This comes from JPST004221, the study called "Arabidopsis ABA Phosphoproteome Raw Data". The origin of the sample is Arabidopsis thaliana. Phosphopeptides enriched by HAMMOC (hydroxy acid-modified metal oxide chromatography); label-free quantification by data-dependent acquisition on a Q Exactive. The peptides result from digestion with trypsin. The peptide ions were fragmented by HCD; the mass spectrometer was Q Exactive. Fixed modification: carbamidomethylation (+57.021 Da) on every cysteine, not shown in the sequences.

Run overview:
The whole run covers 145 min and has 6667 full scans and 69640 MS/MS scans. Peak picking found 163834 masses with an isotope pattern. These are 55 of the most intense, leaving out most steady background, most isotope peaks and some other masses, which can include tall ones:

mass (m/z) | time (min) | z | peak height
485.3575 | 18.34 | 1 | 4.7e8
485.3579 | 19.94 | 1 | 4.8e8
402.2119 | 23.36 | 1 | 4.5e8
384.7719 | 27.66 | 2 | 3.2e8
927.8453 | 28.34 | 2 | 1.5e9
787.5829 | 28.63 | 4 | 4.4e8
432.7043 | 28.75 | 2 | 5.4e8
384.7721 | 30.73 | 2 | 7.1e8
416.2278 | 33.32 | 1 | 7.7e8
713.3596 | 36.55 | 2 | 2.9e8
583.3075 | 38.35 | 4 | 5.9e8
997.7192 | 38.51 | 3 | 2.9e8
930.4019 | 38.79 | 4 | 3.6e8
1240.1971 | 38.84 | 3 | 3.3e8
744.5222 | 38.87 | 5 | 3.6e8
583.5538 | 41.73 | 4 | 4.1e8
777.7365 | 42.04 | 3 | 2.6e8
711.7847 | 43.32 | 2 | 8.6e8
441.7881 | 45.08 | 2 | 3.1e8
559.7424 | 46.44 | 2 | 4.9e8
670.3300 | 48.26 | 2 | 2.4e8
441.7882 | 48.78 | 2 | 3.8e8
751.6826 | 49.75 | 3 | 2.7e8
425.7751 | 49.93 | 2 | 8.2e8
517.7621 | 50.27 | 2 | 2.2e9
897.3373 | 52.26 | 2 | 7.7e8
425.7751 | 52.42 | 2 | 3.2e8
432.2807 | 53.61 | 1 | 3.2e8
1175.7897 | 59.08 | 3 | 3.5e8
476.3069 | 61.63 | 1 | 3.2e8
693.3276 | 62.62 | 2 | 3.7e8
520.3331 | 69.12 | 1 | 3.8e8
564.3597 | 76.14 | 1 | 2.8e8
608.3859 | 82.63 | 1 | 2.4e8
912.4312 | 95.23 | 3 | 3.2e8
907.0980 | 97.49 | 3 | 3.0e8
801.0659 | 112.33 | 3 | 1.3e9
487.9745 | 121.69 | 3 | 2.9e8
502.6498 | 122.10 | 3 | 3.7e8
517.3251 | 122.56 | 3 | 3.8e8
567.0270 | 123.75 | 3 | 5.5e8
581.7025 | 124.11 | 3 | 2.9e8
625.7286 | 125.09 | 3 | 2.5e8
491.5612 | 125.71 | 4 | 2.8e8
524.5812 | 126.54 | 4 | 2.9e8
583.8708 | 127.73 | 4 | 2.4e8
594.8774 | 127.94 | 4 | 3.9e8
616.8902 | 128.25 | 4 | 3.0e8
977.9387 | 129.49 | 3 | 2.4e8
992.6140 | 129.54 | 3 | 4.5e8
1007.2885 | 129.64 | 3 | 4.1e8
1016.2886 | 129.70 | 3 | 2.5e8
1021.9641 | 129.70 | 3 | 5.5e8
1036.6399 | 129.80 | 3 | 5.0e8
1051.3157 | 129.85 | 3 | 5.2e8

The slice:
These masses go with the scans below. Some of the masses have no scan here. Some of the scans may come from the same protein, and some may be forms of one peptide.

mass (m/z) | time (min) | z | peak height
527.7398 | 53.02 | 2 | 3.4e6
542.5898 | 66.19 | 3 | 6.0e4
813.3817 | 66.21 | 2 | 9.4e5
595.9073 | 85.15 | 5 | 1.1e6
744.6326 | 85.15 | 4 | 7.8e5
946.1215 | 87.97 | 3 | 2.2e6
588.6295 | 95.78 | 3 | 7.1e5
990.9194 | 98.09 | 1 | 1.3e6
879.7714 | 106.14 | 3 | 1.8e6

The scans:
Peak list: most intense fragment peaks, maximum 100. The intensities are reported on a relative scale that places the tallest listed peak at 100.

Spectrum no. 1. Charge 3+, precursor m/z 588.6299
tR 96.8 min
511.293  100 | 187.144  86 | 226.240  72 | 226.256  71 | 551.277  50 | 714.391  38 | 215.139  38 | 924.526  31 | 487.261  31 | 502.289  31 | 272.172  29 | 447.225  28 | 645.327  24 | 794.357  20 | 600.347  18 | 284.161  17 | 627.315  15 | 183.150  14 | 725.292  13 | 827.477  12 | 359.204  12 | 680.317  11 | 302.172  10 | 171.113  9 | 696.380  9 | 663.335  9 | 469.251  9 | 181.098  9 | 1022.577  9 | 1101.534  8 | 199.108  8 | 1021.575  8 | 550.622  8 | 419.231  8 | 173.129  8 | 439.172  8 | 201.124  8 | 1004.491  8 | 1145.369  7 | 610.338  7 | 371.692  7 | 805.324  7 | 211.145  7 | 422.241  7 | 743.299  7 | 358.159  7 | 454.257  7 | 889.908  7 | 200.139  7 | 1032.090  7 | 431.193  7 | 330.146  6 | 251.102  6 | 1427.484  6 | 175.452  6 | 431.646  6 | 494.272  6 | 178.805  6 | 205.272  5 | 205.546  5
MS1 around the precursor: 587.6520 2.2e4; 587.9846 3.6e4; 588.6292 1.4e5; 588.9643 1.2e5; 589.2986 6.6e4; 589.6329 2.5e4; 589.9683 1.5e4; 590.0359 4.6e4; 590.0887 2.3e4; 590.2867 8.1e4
Best candidate: TLS(+79.97)YPTPPLNLQSPR - fair, 80%; else TLSYPT(+79.97)PPLNLQSPR - speculative, 15%
The site of the modification is ambiguous.
Protein: Enhancer of mRNA-decapping protein 4 (VCS, Q9LTT8)
Ion assignments, assuming the first: {"PT-CO internal": 171.11, "PT-H2O internal": 181.10, "PL-CO internal": 183.15, "a_2+": 187.14, "PT internal": 199.11, "PL internal": 211.15, "b_2+": 215.14, "y_2+": 272.17, "b_3-H3PO4+": 284.16, "y_3+": 359.20, "PPLN internal": 422.24, "b_4-H3PO4+": 447.23, "y_8-NH3++": 454.26, "y_4-H2O+": 469.25, "y_4+": 487.26, "y_9-H2O++": 502.29, "y_9++": 511.29, "y_5+": 600.35, "y_11++": 610.34, "b_6-H3PO4+": 645.33, "y_6-H2O+": 696.38, "y_6+": 714.39, "b_6-H2O+": 725.29, "b_6+": 743.30, "y_7+": 827.48, "y_8+": 924.53, "y_9+": 1021.58, "y_9+ isotope": 1022.58}

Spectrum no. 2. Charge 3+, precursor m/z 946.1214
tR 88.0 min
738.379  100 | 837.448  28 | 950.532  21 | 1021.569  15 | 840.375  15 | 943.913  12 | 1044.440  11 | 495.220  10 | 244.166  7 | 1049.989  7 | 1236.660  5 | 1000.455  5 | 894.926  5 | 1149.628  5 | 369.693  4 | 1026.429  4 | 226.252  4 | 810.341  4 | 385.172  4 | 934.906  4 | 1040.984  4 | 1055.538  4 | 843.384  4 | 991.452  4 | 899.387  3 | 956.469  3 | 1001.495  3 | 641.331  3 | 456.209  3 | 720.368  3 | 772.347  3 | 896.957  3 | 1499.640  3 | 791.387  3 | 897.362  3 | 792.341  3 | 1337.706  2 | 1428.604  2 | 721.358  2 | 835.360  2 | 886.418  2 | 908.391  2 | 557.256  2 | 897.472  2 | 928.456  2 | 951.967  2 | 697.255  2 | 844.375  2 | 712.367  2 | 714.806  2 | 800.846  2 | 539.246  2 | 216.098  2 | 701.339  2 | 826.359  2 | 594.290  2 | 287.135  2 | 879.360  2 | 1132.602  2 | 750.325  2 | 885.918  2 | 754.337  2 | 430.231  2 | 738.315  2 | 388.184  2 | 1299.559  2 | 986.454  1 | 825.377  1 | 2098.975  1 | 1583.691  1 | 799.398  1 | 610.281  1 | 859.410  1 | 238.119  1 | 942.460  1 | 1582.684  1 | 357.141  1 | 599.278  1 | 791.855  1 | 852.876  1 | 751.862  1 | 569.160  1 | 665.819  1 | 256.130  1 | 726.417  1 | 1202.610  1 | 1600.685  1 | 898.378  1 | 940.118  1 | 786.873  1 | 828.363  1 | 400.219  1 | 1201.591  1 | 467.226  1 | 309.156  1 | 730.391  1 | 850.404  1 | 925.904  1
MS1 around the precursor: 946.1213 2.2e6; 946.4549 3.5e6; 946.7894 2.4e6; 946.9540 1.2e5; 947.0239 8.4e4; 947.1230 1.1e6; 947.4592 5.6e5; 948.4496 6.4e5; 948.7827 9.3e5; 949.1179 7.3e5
Best candidate: S(+79.97)ESANKLSFPSAEATSQAIVPPNGEPK - tentative, 50%; else SES(+79.97)ANKLSFPSAEATSQAIVPPNGEPK - tentative, 45%
The site of the modification is ambiguous.
Protein: Enhancer of mRNA-decapping protein 4 (VCS, Q9LTT8)
Ion assignments, assuming the first: {"SQ internal": 216.10, "PSA-H2O internal": 238.12, "y_2+": 244.17, "PSA internal": 256.13, "SQA internal": 287.14, "PPN internal": 309.16, "b_4-H3PO4+": 357.14, "y_7++": 369.69, "PSAE internal": 385.17, "ATSQ internal": 388.18, "SQAI internal": 400.22, "y_4+": 430.23, "PSAEA internal": 456.21, "PPNGE internal": 495.22, "PSAEAT internal": 557.26, "b_5+": 569.16, "b_6-H3PO4+": 599.28, "y_6+": 641.33, "b_13-H3PO4++": 665.82, "b_6+": 697.26, "b_14-H3PO4++": 701.34, "b_7-H3PO4+": 712.37, "b_13++": 714.81, "y_7-H2O+": 720.37, "y_7-NH3+": 721.36, "y_7+": 738.38, "b_14++": 750.33, "b_15-H3PO4++": 751.86, "b_8-H3PO4+": 799.40, "b_15++": 800.85, "b_7+": 810.34, "b_16-H2O++": 835.36, "y_8+": 837.45, "b_17-H3PO4++": 859.41, "b_8-H2O+": 879.36, "b_18-H3PO4++": 894.93, "y_18++": 896.96, "b_17-H2O++": 899.39, "b_17++": 908.39, "b_18-H2O++": 934.91, "precursor-H2O+++": 940.12, "b_18++": 943.91, "y_9+": 950.53, "b_19-H2O++": 991.45, "b_19++": 1000.46, "y_10+": 1021.57, "b_9-H2O+": 1026.43, "b_20-H2O++": 1040.98, "b_9+": 1044.44, "b_20++": 1049.99, "y_11-NH3+": 1132.60, "y_11+": 1149.63, "b_12-H3PO4+": 1201.59, "y_12+": 1236.66, "b_12+": 1299.56, "y_13+": 1337.71, "b_13+": 1428.60, "b_14+": 1499.64, "b_15-H2O+": 1582.68, "b_15-H2O+ isotope": 1583.69, "b_15+": 1600.69, "b_20+": 2098.98}

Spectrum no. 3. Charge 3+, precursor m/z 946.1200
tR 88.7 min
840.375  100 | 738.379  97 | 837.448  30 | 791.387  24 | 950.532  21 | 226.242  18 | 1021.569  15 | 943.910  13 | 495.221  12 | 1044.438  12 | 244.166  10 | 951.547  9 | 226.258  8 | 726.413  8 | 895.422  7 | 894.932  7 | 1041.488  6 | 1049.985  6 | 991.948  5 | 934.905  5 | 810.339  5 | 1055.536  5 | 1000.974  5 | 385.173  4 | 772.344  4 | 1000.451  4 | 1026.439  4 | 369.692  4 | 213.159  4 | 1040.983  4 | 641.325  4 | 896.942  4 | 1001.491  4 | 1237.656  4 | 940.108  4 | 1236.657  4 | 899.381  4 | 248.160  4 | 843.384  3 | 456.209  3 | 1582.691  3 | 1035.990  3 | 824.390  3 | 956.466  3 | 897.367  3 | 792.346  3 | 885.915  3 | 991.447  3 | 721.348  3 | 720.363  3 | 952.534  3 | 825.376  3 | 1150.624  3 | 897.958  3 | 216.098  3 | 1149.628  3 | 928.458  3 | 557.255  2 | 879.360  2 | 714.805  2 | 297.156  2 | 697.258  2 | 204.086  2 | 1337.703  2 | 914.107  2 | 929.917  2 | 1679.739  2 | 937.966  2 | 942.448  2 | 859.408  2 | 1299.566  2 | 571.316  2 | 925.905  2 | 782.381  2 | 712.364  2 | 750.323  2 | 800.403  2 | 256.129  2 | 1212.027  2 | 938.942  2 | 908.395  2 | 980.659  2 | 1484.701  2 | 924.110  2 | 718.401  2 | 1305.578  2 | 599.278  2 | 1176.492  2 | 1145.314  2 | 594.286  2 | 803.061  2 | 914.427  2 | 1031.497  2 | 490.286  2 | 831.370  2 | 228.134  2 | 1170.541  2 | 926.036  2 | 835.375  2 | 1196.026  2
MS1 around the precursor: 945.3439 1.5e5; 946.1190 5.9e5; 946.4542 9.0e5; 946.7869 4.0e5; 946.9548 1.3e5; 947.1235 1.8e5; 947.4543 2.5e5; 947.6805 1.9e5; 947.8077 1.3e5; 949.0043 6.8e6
Best candidate: S(+79.97)ESANKLSFPSAEATSQAIVPPNGEPK - fair, 75%; else SES(+79.97)ANKLSFPSAEATSQAIVPPNGEPK - speculative, 20%
The site of the modification is ambiguous.
Protein: Enhancer of mRNA-decapping protein 4 (VCS, Q9LTT8)
Ion assignments, assuming the first: {"IV internal": 213.16, "SQ internal": 216.10, "y_2+": 244.17, "PSA internal": 256.13, "y_7++": 369.69, "PSAE internal": 385.17, "PSAEA internal": 456.21, "PPNGE internal": 495.22, "PSAEAT internal": 557.26, "b_6-H3PO4+": 599.28, "y_6+": 641.33, "b_6+": 697.26, "b_7-H3PO4+": 712.36, "b_13++": 714.81, "y_7-H2O+": 720.36, "y_7-NH3+": 721.35, "y_7+": 738.38, "b_14++": 750.32, "b_7+": 810.34, "y_8+": 837.45, "b_17-H3PO4++": 859.41, "b_8-H2O+": 879.36, "b_18-H3PO4++": 894.93, "b_8+": 897.37, "b_17-H2O++": 899.38, "b_17++": 908.40, "b_18-H2O++": 934.91, "precursor-H2O+++": 940.11, "b_18++": 943.91, "y_9+": 950.53, "b_19-H2O++": 991.45, "b_19-NH3++": 991.95, "b_19++": 1000.45, "y_10+": 1021.57, "b_9-H2O+": 1026.44, "b_20-H2O++": 1040.98, "b_20-H2O++ isotope": 1041.49, "b_9+": 1044.44, "b_20++": 1049.99, "y_11+": 1149.63, "y_11+ isotope": 1150.62, "y_12+": 1236.66, "y_12+ isotope": 1237.66, "b_12+": 1299.57, "y_13+": 1337.70, "b_15-H2O+": 1582.69}

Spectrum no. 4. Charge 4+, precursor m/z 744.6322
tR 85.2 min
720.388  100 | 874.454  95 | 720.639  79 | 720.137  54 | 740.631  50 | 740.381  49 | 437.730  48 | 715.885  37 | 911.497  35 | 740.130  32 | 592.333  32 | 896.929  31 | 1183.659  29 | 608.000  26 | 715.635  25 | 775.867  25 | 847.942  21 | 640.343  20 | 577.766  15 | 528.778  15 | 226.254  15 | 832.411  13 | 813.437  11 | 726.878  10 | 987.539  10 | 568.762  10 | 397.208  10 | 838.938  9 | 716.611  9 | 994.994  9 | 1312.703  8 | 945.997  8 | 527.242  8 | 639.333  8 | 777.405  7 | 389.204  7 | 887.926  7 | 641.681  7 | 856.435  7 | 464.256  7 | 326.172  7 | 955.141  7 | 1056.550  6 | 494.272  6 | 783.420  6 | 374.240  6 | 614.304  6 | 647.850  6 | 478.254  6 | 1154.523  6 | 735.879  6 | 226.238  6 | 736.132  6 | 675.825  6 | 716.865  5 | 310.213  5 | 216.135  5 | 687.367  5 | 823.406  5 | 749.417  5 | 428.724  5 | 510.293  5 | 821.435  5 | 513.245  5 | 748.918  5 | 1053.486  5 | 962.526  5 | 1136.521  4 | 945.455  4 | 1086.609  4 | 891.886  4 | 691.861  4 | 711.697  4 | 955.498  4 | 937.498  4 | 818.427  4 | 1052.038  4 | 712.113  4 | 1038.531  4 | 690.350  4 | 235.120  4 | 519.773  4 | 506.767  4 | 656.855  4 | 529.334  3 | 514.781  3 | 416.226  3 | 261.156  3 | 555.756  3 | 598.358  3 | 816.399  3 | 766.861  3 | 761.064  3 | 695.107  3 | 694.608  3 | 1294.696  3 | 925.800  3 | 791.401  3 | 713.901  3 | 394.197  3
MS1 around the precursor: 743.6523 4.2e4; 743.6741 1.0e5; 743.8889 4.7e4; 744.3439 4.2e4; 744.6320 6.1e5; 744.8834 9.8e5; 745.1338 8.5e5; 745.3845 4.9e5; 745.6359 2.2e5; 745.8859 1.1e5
Best candidate: LSSKLS(+79.97)GYHTPVEAIEPVIPHHELGGK - good, 85%; else LS(+79.97)SKLSGYHTPVEAIEPVIPHHELGGK - speculative, 10%; else LSS(+79.97)KLSGYHTPVEAIEPVIPHHELGGK - speculative, 5%
The site of the modification is ambiguous.
Protein: Enhancer of mRNA-decapping protein 4 (VCS, Q9LTT8)
Ion assignments, assuming the first: {"SK internal": 216.14, "PH internal": 235.12, "y_3+": 261.16, "PVI internal": 310.21, "PVE internal": 326.17, "y_4+": 374.24, "y_7++": 389.20, "PVEA internal": 397.21, "y_8-H2O++": 428.72, "y_8++": 437.73, "b_9-H3PO4++": 478.25, "y_9++": 494.27, "PVEAI internal": 510.29, "b_9++": 527.24, "b_10-H3PO4++": 528.78, "b_5+": 529.33, "b_10-H2O++": 568.76, "b_10++": 577.77, "y_11++": 592.33, "b_6-H3PO4+": 598.36, "y_17+++": 608.00, "PHHEL internal": 614.30, "PVEAIE internal": 639.33, "y_6+": 640.34, "y_18+++": 641.68, "y_12-H2O++": 647.85, "y_12++": 656.86, "b_12++": 675.83, "y_19+++": 687.37, "precursor-H3PO4++++": 720.14, "precursor-H3PO4++++ isotope": 720.39, "precursor-H3PO4++++ 2nd isotope": 720.64, "b_14-H3PO4++": 726.88, "precursor-H2O++++": 740.13, "precursor-NH3++++": 740.38, "precursor-NH3++++ isotope": 740.63, "y_14++": 748.92, "y_14++ isotope": 749.42, "b_14-H2O++": 766.86, "b_14++": 775.87, "y_7+": 777.41, "b_15-H3PO4++": 783.42, "y_15++": 813.44, "y_22+++": 816.40, "b_15-H2O++": 823.41, "b_15++": 832.41, "b_16-H3PO4++": 847.94, "y_8-H2O+": 856.44, "y_8+": 874.45, "b_16-H2O++": 887.93, "b_16++": 896.93, "y_17++": 911.50, "y_25+++": 925.80, "b_17++": 945.46, "b_18-H3PO4++": 946.00, "b_9-H3PO4+": 955.50, "y_9+": 987.54, "b_18++": 994.99, "b_9+": 1053.49, "b_10-H3PO4+": 1056.55, "y_10+": 1086.61, "b_10-H2O+": 1136.52, "b_10+": 1154.52, "y_11+": 1183.66, "y_12-H2O+": 1294.70, "y_12+": 1312.70}

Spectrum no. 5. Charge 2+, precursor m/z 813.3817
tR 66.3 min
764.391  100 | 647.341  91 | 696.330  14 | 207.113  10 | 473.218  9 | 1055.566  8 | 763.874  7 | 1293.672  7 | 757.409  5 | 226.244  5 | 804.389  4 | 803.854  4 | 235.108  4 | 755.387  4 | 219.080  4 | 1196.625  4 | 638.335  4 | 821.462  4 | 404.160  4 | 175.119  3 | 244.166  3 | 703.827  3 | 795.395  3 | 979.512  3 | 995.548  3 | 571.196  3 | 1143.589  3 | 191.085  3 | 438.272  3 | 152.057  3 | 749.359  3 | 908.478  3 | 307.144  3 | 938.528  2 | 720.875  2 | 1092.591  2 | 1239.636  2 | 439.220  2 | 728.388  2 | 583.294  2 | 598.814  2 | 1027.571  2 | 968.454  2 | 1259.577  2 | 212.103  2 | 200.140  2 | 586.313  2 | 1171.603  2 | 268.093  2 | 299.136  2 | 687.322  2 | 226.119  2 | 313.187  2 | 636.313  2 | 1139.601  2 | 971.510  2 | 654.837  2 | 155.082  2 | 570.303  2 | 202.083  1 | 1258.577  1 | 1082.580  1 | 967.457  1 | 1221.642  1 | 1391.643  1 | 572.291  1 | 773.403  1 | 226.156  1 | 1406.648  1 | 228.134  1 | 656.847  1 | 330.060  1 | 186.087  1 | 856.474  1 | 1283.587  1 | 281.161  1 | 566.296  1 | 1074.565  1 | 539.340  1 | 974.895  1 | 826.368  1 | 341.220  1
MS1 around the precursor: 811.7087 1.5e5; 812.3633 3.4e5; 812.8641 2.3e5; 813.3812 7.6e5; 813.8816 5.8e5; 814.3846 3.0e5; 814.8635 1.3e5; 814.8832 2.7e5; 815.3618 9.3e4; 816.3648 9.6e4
Best candidate: SFPGGSGPIRVPS(+79.97)CK - firm, 99%
Protein: Enhancer of mRNA-decapping protein 4 (VCS, Q9LTT8)
Ion assignments: {"PG internal": 155.08, "GGS internal": 202.08, "a_2+": 207.11, "PGG internal": 212.10, "b_2+": 235.11, "PGGS internal": 299.14, "y_2+": 307.14, "y_4-H3PO4+": 473.22, "y_11-H3PO4++": 570.30, "y_4+": 571.20, "y_5-H3PO4+": 572.29, "y_12-H3PO4++": 598.81, "y_13-H3PO4++": 647.34, "y_13++": 696.33, "y_14-H3PO4++": 720.88, "y_6-H3PO4+": 728.39, "precursor-H3PO4++": 764.39, "y_6+": 826.37, "y_8-H3PO4+": 938.53, "y_9-H3PO4+": 995.55, "a_11+": 1027.57, "b_11+": 1055.57, "y_10-H3PO4+": 1082.58, "y_11-H3PO4+": 1139.60, "y_12-H3PO4+": 1196.63, "b_13-H3PO4+": 1221.64, "y_13-H3PO4+": 1293.67, "y_13+": 1391.64}

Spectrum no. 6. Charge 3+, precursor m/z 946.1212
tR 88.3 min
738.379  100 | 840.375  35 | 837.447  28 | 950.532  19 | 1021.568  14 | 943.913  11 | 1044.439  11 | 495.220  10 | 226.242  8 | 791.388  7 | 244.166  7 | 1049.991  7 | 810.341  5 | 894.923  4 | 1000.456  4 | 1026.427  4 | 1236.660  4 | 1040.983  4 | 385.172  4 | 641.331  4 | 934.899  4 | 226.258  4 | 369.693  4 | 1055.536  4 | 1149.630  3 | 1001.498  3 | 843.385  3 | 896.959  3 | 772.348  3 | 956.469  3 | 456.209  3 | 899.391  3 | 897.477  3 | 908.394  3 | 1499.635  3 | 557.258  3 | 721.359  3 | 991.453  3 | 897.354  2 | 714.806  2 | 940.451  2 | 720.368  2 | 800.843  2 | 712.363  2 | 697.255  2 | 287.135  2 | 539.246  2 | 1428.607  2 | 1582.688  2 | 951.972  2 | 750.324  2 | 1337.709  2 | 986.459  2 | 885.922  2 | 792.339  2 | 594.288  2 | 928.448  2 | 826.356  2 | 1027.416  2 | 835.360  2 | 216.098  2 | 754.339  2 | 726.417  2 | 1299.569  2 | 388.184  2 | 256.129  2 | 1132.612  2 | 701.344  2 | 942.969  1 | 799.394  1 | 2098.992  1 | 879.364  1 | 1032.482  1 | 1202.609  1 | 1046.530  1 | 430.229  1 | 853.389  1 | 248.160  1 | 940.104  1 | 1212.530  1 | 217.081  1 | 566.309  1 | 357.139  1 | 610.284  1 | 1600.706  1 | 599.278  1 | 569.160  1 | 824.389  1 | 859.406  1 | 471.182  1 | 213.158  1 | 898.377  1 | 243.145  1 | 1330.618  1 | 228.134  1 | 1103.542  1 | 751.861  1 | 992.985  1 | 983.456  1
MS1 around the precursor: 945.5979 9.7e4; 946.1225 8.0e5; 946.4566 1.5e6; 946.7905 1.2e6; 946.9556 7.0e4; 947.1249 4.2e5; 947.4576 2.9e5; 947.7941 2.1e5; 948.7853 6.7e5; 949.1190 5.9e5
Best candidate: SES(+79.97)ANKLSFPSAEATSQAIVPPNGEPK - fair, 80%; else S(+79.97)ESANKLSFPSAEATSQAIVPPNGEPK - speculative, 15%
The site of the modification is ambiguous.
Protein: Enhancer of mRNA-decapping protein 4 (VCS, Q9LTT8)
Ion assignments, assuming the first: {"IV internal": 213.16, "SQ internal": 216.10, "b_2+": 217.08, "NK internal": 243.15, "y_2+": 244.17, "PSA internal": 256.13, "SQA internal": 287.14, "b_4-H3PO4+": 357.14, "y_7++": 369.69, "PSAE internal": 385.17, "ATSQ internal": 388.18, "y_4+": 430.23, "PSAEA internal": 456.21, "b_5-H3PO4+": 471.18, "PPNGE internal": 495.22, "PSAEAT internal": 557.26, "y_11-H2O++": 566.31, "b_5+": 569.16, "b_6-H3PO4+": 599.28, "y_6+": 641.33, "b_6+": 697.26, "b_7-H3PO4+": 712.36, "b_13++": 714.81, "y_7-H2O+": 720.37, "y_7-NH3+": 721.36, "y_7+": 738.38, "b_14++": 750.32, "b_15-H3PO4++": 751.86, "b_8-H3PO4+": 799.39, "b_15++": 800.84, "b_7+": 810.34, "b_16-H2O++": 835.36, "y_8+": 837.45, "b_17-H3PO4++": 859.41, "b_8-H2O+": 879.36, "b_18-H3PO4++": 894.92, "y_18++": 896.96, "b_17-H2O++": 899.39, "b_17++": 908.39, "b_18-H2O++": 934.90, "precursor-NH3+++": 940.45, "b_18++": 943.91, "y_9+": 950.53, "b_19-H2O++": 991.45, "b_19++": 1000.46, "y_10+": 1021.57, "b_9-H2O+": 1026.43, "b_9-NH3+": 1027.42, "b_20-H2O++": 1040.98, "b_9+": 1044.44, "b_20++": 1049.99, "y_11+": 1149.63, "y_12+": 1236.66, "b_12+": 1299.57, "b_13-H3PO4+": 1330.62, "y_13+": 1337.71, "b_13+": 1428.61, "b_14+": 1499.64, "b_15-H2O+": 1582.69}

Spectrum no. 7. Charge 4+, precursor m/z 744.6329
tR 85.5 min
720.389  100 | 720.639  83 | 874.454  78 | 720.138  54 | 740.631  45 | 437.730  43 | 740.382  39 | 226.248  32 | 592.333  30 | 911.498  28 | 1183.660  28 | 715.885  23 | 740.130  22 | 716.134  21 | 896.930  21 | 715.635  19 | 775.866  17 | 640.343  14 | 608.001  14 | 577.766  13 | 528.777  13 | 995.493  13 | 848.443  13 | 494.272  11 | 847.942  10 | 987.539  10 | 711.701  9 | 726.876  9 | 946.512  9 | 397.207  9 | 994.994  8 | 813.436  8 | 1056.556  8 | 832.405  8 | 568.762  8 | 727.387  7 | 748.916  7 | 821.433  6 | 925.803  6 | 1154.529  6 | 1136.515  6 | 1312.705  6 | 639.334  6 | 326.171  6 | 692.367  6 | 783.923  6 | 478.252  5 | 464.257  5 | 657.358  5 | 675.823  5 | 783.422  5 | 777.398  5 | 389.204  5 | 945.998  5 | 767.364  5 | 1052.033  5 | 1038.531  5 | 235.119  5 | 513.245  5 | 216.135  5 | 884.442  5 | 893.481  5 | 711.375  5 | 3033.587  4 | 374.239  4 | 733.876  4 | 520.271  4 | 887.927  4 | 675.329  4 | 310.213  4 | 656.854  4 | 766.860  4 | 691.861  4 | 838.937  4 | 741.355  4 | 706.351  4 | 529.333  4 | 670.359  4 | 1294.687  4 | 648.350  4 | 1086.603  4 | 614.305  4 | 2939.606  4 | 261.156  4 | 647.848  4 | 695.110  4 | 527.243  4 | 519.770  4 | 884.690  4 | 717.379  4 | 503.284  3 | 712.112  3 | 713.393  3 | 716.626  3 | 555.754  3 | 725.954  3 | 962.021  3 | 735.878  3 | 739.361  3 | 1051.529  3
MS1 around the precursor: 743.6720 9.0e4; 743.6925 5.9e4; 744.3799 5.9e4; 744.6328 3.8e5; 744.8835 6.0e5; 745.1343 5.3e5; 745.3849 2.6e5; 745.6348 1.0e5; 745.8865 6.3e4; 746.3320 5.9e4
Same precursor as scan 4 and at about the same time. Shared peaks include scan 4's y_11++, y_12+, y_12++, y_14++, y_15++, y_17++, y_17+++ and y_25+++.
Best candidate: LSSKLS(+79.97)GYHTPVEAIEPVIPHHELGGK - good, 85%; else LS(+79.97)SKLSGYHTPVEAIEPVIPHHELGGK - speculative, 5%; else LSS(+79.97)KLSGYHTPVEAIEPVIPHHELGGK - speculative, 5%
The site of the modification is ambiguous.
Protein: Enhancer of mRNA-decapping protein 4 (VCS, Q9LTT8)
Ion assignments, assuming the first: {"SK internal": 216.14, "PH internal": 235.12, "y_3+": 261.16, "PVI internal": 310.21, "PVE internal": 326.17, "y_4+": 374.24, "y_7++": 389.20, "PVEA internal": 397.21, "y_8++": 437.73, "b_9-H3PO4++": 478.25, "y_9++": 494.27, "y_5+": 503.28, "b_9++": 527.24, "b_10-H3PO4++": 528.78, "b_5+": 529.33, "b_10-H2O++": 568.76, "b_10++": 577.77, "y_11++": 592.33, "y_17+++": 608.00, "PHHEL internal": 614.31, "PVEAIE internal": 639.33, "y_6+": 640.34, "y_12-H2O++": 647.85, "y_12-H2O++ isotope": 648.35, "y_12++": 656.85, "y_12++ isotope": 657.36, "b_12++": 675.82, "y_13++": 713.39, "precursor-H3PO4++++": 720.14, "precursor-H3PO4++++ isotope": 720.39, "precursor-H3PO4++++ 2nd isotope": 720.64, "b_14-H3PO4++": 726.88, "precursor-H2O++++": 740.13, "precursor-NH3++++": 740.38, "precursor-NH3++++ isotope": 740.63, "y_14++": 748.92, "b_14-H2O++": 766.86, "b_14-H2O++ isotope": 767.36, "b_14++": 775.87, "y_7+": 777.40, "b_15-H3PO4++": 783.42, "b_15-H3PO4++ isotope": 783.92, "y_15++": 813.44, "b_15++": 832.41, "b_16-H3PO4++": 847.94, "b_16-H3PO4++ isotope": 848.44, "y_8+": 874.45, "b_16-H2O++": 887.93, "b_16++": 896.93, "y_17++": 911.50, "y_25+++": 925.80, "b_18-H3PO4++": 946.00, "y_18++": 962.02, "y_9+": 987.54, "b_18++": 994.99, "b_18++ isotope": 995.49, "b_19++": 1051.53, "b_19++ isotope": 1052.03, "b_10-H3PO4+": 1056.56, "y_10+": 1086.60, "b_10-H2O+": 1136.52, "b_10+": 1154.53, "y_11+": 1183.66, "y_12-H2O+": 1294.69, "y_12+": 1312.71}

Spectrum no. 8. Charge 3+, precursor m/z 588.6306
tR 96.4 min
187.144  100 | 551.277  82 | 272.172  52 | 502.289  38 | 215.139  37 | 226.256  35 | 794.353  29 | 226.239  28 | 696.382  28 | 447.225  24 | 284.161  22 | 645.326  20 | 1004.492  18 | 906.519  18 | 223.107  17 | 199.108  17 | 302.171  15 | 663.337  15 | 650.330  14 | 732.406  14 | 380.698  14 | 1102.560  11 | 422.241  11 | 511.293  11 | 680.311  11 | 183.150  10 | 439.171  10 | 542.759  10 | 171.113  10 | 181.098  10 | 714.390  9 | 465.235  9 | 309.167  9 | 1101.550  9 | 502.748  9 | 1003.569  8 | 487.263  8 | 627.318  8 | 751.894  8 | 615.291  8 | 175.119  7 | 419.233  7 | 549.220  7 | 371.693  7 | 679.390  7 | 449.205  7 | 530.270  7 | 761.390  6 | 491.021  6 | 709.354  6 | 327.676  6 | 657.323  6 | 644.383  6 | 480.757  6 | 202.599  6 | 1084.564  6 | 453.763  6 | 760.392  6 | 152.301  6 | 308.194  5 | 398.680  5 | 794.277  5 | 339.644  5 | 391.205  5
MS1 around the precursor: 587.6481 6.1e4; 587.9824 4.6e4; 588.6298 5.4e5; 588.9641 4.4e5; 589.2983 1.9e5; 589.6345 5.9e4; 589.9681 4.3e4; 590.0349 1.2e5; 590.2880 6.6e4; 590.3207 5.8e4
Best candidate: TLSYPTPPLNLQS(+79.97)PR - firm, 99%
Protein: Enhancer of mRNA-decapping protein 4 (VCS, Q9LTT8)
Ion assignments: {"PT-CO internal": 171.11, "y_1+": 175.12, "PT-H2O internal": 181.10, "a_2+": 187.14, "PT internal": 199.11, "b_2+": 215.14, "y_2+": 272.17, "b_3-H2O+": 284.16, "b_3+": 302.17, "PPLN internal": 422.24, "y_3+": 439.17, "b_4-H2O+": 447.23, "SYPT internal": 449.21, "y_8-H3PO4++": 453.76, "b_4+": 465.24, "y_9-H3PO4++": 502.29, "y_8++": 502.75, "y_9-NH3++": 542.76, "y_4-H2O+": 549.22, "y_9++": 551.28, "b_6-H2O+": 645.33, "y_11++": 650.33, "b_6+": 663.34, "y_5+": 680.31, "y_6-H3PO4+": 696.38, "b_7+": 760.39, "y_6+": 794.35, "y_8-H3PO4+": 906.52, "y_9-H3PO4+": 1003.57, "y_8+": 1004.49, "b_10+": 1084.56, "y_9+": 1101.55, "y_9+ isotope": 1102.56}

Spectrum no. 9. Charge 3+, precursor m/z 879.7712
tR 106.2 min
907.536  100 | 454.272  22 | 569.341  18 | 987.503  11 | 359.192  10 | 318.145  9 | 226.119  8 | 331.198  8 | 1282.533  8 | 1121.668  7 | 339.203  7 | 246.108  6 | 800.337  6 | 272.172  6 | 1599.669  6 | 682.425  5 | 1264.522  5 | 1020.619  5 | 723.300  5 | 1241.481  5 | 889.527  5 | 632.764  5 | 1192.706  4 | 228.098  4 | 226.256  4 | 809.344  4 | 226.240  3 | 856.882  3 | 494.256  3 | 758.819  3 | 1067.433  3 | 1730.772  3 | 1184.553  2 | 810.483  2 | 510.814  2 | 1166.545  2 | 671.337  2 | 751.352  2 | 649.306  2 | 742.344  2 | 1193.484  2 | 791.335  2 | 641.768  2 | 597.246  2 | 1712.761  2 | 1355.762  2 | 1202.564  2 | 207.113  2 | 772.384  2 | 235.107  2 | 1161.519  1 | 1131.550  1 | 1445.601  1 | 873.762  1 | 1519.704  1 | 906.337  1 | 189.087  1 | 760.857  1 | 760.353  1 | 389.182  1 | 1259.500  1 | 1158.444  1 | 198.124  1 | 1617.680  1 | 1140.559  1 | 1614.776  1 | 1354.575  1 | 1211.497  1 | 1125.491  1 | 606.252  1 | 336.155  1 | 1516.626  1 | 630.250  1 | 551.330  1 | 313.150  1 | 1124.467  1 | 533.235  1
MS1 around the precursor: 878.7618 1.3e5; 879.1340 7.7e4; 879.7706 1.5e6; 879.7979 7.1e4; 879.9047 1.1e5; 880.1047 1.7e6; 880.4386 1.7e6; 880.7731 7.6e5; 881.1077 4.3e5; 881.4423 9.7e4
Best candidate: TSGLPSQTS(+79.97)GAGSAYATLPQLPLSPR - good, 95%
Protein: Enhancer of mRNA-decapping protein 4 (VCS, Q9LTT8)
Ion assignments: {"b_2+": 189.09, "PQ-CO internal": 198.12, "AY-CO internal": 207.11, "PQ internal": 226.12, "b_3-H2O+": 228.10, "AY internal": 235.11, "b_3+": 246.11, "y_2+": 272.17, "PSQ internal": 313.15, "YAT-H2O internal": 318.15, "a_4+": 331.20, "YAT internal": 336.16, "LPQ internal": 339.20, "b_4+": 359.19, "y_8++": 454.27, "y_9++": 510.81, "y_5-H2O+": 551.33, "y_5+": 569.34, "b_7+": 671.34, "y_6+": 682.43, "b_8+": 772.38, "y_7+": 810.48, "precursor-H2O+++": 873.76, "y_8-H2O+": 889.53, "y_8+": 907.54, "y_9+": 1020.62, "b_11+": 1067.43, "y_10+": 1121.67, "b_12+": 1124.47, "y_22-NH3++": 1131.55, "b_14-H3PO4+": 1184.55, "y_11+": 1192.71, "b_13-H2O+": 1193.48, "b_13+": 1211.50, "b_14-H2O+": 1264.52, "b_14+": 1282.53, "y_12+": 1355.76, "b_15+": 1445.60, "b_16+": 1516.63, "b_17-H3PO4+": 1519.70, "b_17-H2O+": 1599.67, "b_17+": 1617.68, "b_18-H2O+": 1712.76, "b_18+": 1730.77}

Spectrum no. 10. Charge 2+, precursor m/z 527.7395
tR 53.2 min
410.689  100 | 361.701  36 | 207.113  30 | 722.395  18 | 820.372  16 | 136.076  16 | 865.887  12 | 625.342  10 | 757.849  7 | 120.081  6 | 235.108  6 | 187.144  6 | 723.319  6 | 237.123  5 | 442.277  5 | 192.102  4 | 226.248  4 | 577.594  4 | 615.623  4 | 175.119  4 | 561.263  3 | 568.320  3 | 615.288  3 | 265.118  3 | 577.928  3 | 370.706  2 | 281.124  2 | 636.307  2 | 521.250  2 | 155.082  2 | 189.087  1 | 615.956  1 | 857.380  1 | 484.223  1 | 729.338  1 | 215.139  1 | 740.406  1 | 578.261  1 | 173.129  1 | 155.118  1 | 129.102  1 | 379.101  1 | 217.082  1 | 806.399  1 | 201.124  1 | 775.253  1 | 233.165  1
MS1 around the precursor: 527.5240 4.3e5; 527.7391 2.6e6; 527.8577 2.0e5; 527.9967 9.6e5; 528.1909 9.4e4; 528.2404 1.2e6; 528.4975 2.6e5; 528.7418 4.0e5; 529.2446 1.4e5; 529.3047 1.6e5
Against scan 5, this peptide measures about 571.28 Da lighter. The peaks in common include that scan's b_2+. Moved by the same mass, divided by the ion's charge: that scan's y_13+ to 820.37 (y_8+ here), y_13++ to 410.69 (y_8++ here).
Best candidate: SFPGGS(+79.97)GPIR - firm, 99%
Protein: Enhancer of mRNA-decapping protein 4 (VCS, Q9LTT8)
Ion assignments: {"Imm-F": 120.08, "PG internal": 155.08, "y_1+": 175.12, "a_2+": 207.11, "b_2+": 235.11, "y_8-H3PO4++": 361.70, "PGGS(+79.97) internal": 379.10, "y_8++": 410.69, "y_4+": 442.28, "y_9++": 484.22, "y_6-H3PO4+": 568.32, "y_7-H3PO4+": 625.34, "y_8-H3PO4+": 722.40, "y_7+": 723.32, "y_8+": 820.37}

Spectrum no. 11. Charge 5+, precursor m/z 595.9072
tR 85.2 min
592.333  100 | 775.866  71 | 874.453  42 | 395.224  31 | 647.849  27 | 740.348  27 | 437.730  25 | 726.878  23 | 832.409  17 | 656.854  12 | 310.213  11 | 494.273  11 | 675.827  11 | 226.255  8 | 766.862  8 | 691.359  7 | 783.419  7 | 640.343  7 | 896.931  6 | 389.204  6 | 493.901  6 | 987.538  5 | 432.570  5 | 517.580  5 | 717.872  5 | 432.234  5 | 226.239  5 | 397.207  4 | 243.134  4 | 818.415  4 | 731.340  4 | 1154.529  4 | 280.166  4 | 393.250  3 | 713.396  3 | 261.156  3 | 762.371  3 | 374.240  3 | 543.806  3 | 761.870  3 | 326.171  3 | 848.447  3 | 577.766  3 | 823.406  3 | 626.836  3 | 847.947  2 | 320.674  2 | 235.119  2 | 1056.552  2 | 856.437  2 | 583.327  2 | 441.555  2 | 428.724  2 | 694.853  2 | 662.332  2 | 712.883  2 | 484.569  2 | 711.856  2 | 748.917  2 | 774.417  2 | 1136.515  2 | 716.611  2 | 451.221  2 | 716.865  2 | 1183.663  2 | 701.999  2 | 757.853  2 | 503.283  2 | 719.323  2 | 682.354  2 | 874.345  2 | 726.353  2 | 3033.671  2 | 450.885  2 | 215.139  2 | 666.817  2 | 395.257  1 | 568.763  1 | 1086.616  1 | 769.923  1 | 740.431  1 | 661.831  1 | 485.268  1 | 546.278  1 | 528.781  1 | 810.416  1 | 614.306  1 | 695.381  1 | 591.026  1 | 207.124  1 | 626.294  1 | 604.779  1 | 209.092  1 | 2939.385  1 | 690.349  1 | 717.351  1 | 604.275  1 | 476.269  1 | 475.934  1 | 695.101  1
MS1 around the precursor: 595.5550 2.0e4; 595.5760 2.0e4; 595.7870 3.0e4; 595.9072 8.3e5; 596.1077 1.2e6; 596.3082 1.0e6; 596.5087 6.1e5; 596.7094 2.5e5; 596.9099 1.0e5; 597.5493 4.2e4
Best candidate: LSSKLS(+79.97)GYHTPVEAIEPVIPHHELGGK - tentative, 40%; else LS(+79.97)SKLSGYHTPVEAIEPVIPHHELGGK - speculative, 25%; else LSS(+79.97)KLSGYHTPVEAIEPVIPHHELGGK - speculative, 25%
The site of the modification is ambiguous.
Protein: Enhancer of mRNA-decapping protein 4 (VCS, Q9LTT8)
Ion assignments, assuming the first: {"PH-CO internal": 207.12, "IE-CO internal": 215.14, "PH internal": 235.12, "IE internal": 243.13, "y_3+": 261.16, "PVI internal": 310.21, "y_6++": 320.67, "PVE internal": 326.17, "y_4+": 374.24, "y_7++": 389.20, "y_11+++": 395.22, "PVEA internal": 397.21, "y_8-H2O++": 428.72, "y_8++": 437.73, "b_12+++": 450.89, "b_12+++ isotope": 451.22, "y_13+++": 475.93, "y_13+++ isotope": 476.27, "y_5-H2O+": 485.27, "b_13+++": 493.90, "y_9++": 494.27, "y_5+": 503.28, "b_14+++": 517.58, "b_10-H3PO4++": 528.78, "y_10++": 543.81, "b_10-H2O++": 568.76, "b_10++": 577.77, "y_11-H2O++": 583.33, "y_11++": 592.33, "PHHEL internal": 614.31, "b_11++": 626.29, "b_12-H3PO4++": 626.84, "y_6+": 640.34, "y_12-H2O++": 647.85, "y_12++": 656.85, "b_12-H2O++": 666.82, "b_12++": 675.83, "b_13-H3PO4++": 691.36, "y_13++": 713.40, "b_14-H3PO4++": 726.88, "b_13-H2O++": 731.34, "b_13++": 740.35, "y_14++": 748.92, "b_14-H2O++": 766.86, "b_14++": 775.87, "b_15-H3PO4++": 783.42, "b_15-H2O++": 823.41, "b_15++": 832.41, "b_16-H3PO4++": 847.95, "b_16-H3PO4++ isotope": 848.45, "y_8-H2O+": 856.44, "y_8+": 874.45, "b_16++": 896.93, "y_9+": 987.54, "b_10-H3PO4+": 1056.55, "b_10-H2O+": 1136.52, "b_10+": 1154.53, "y_11+": 1183.66}

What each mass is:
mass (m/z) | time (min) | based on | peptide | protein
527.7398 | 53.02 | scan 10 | SFPGGS(+79.97)GPIR | VCS
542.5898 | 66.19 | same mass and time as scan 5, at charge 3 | SFPGGSGPIRVPS(+79.97)CK | VCS
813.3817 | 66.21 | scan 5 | SFPGGSGPIRVPS(+79.97)CK | VCS
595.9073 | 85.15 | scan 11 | LSSKLS(+79.97)GYHTPVEAIEPVIPHHELGGK (site uncertain) | VCS
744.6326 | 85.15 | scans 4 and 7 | LSSKLS(+79.97)GYHTPVEAIEPVIPHHELGGK (site uncertain) | VCS
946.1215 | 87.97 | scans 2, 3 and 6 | SES(+79.97)ANKLSFPSAEATSQAIVPPNGEPK (site uncertain) | VCS
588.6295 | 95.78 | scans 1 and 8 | TLSYPTPPLNLQS(+79.97)PR | VCS
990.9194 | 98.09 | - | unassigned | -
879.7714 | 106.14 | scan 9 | TSGLPSQTS(+79.97)GAGSAYATLPQLPLSPR | VCS

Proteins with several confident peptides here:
- Scans 1, 2, 3, 4, 5, 6, 7, 8, 9, 10 and 11: 6 peptides of Enhancer of mRNA-decapping protein 4 (VCS, Q9LTT8). These scans cover residues 86-100, 142-156 and 610-689 of its 1344 residues.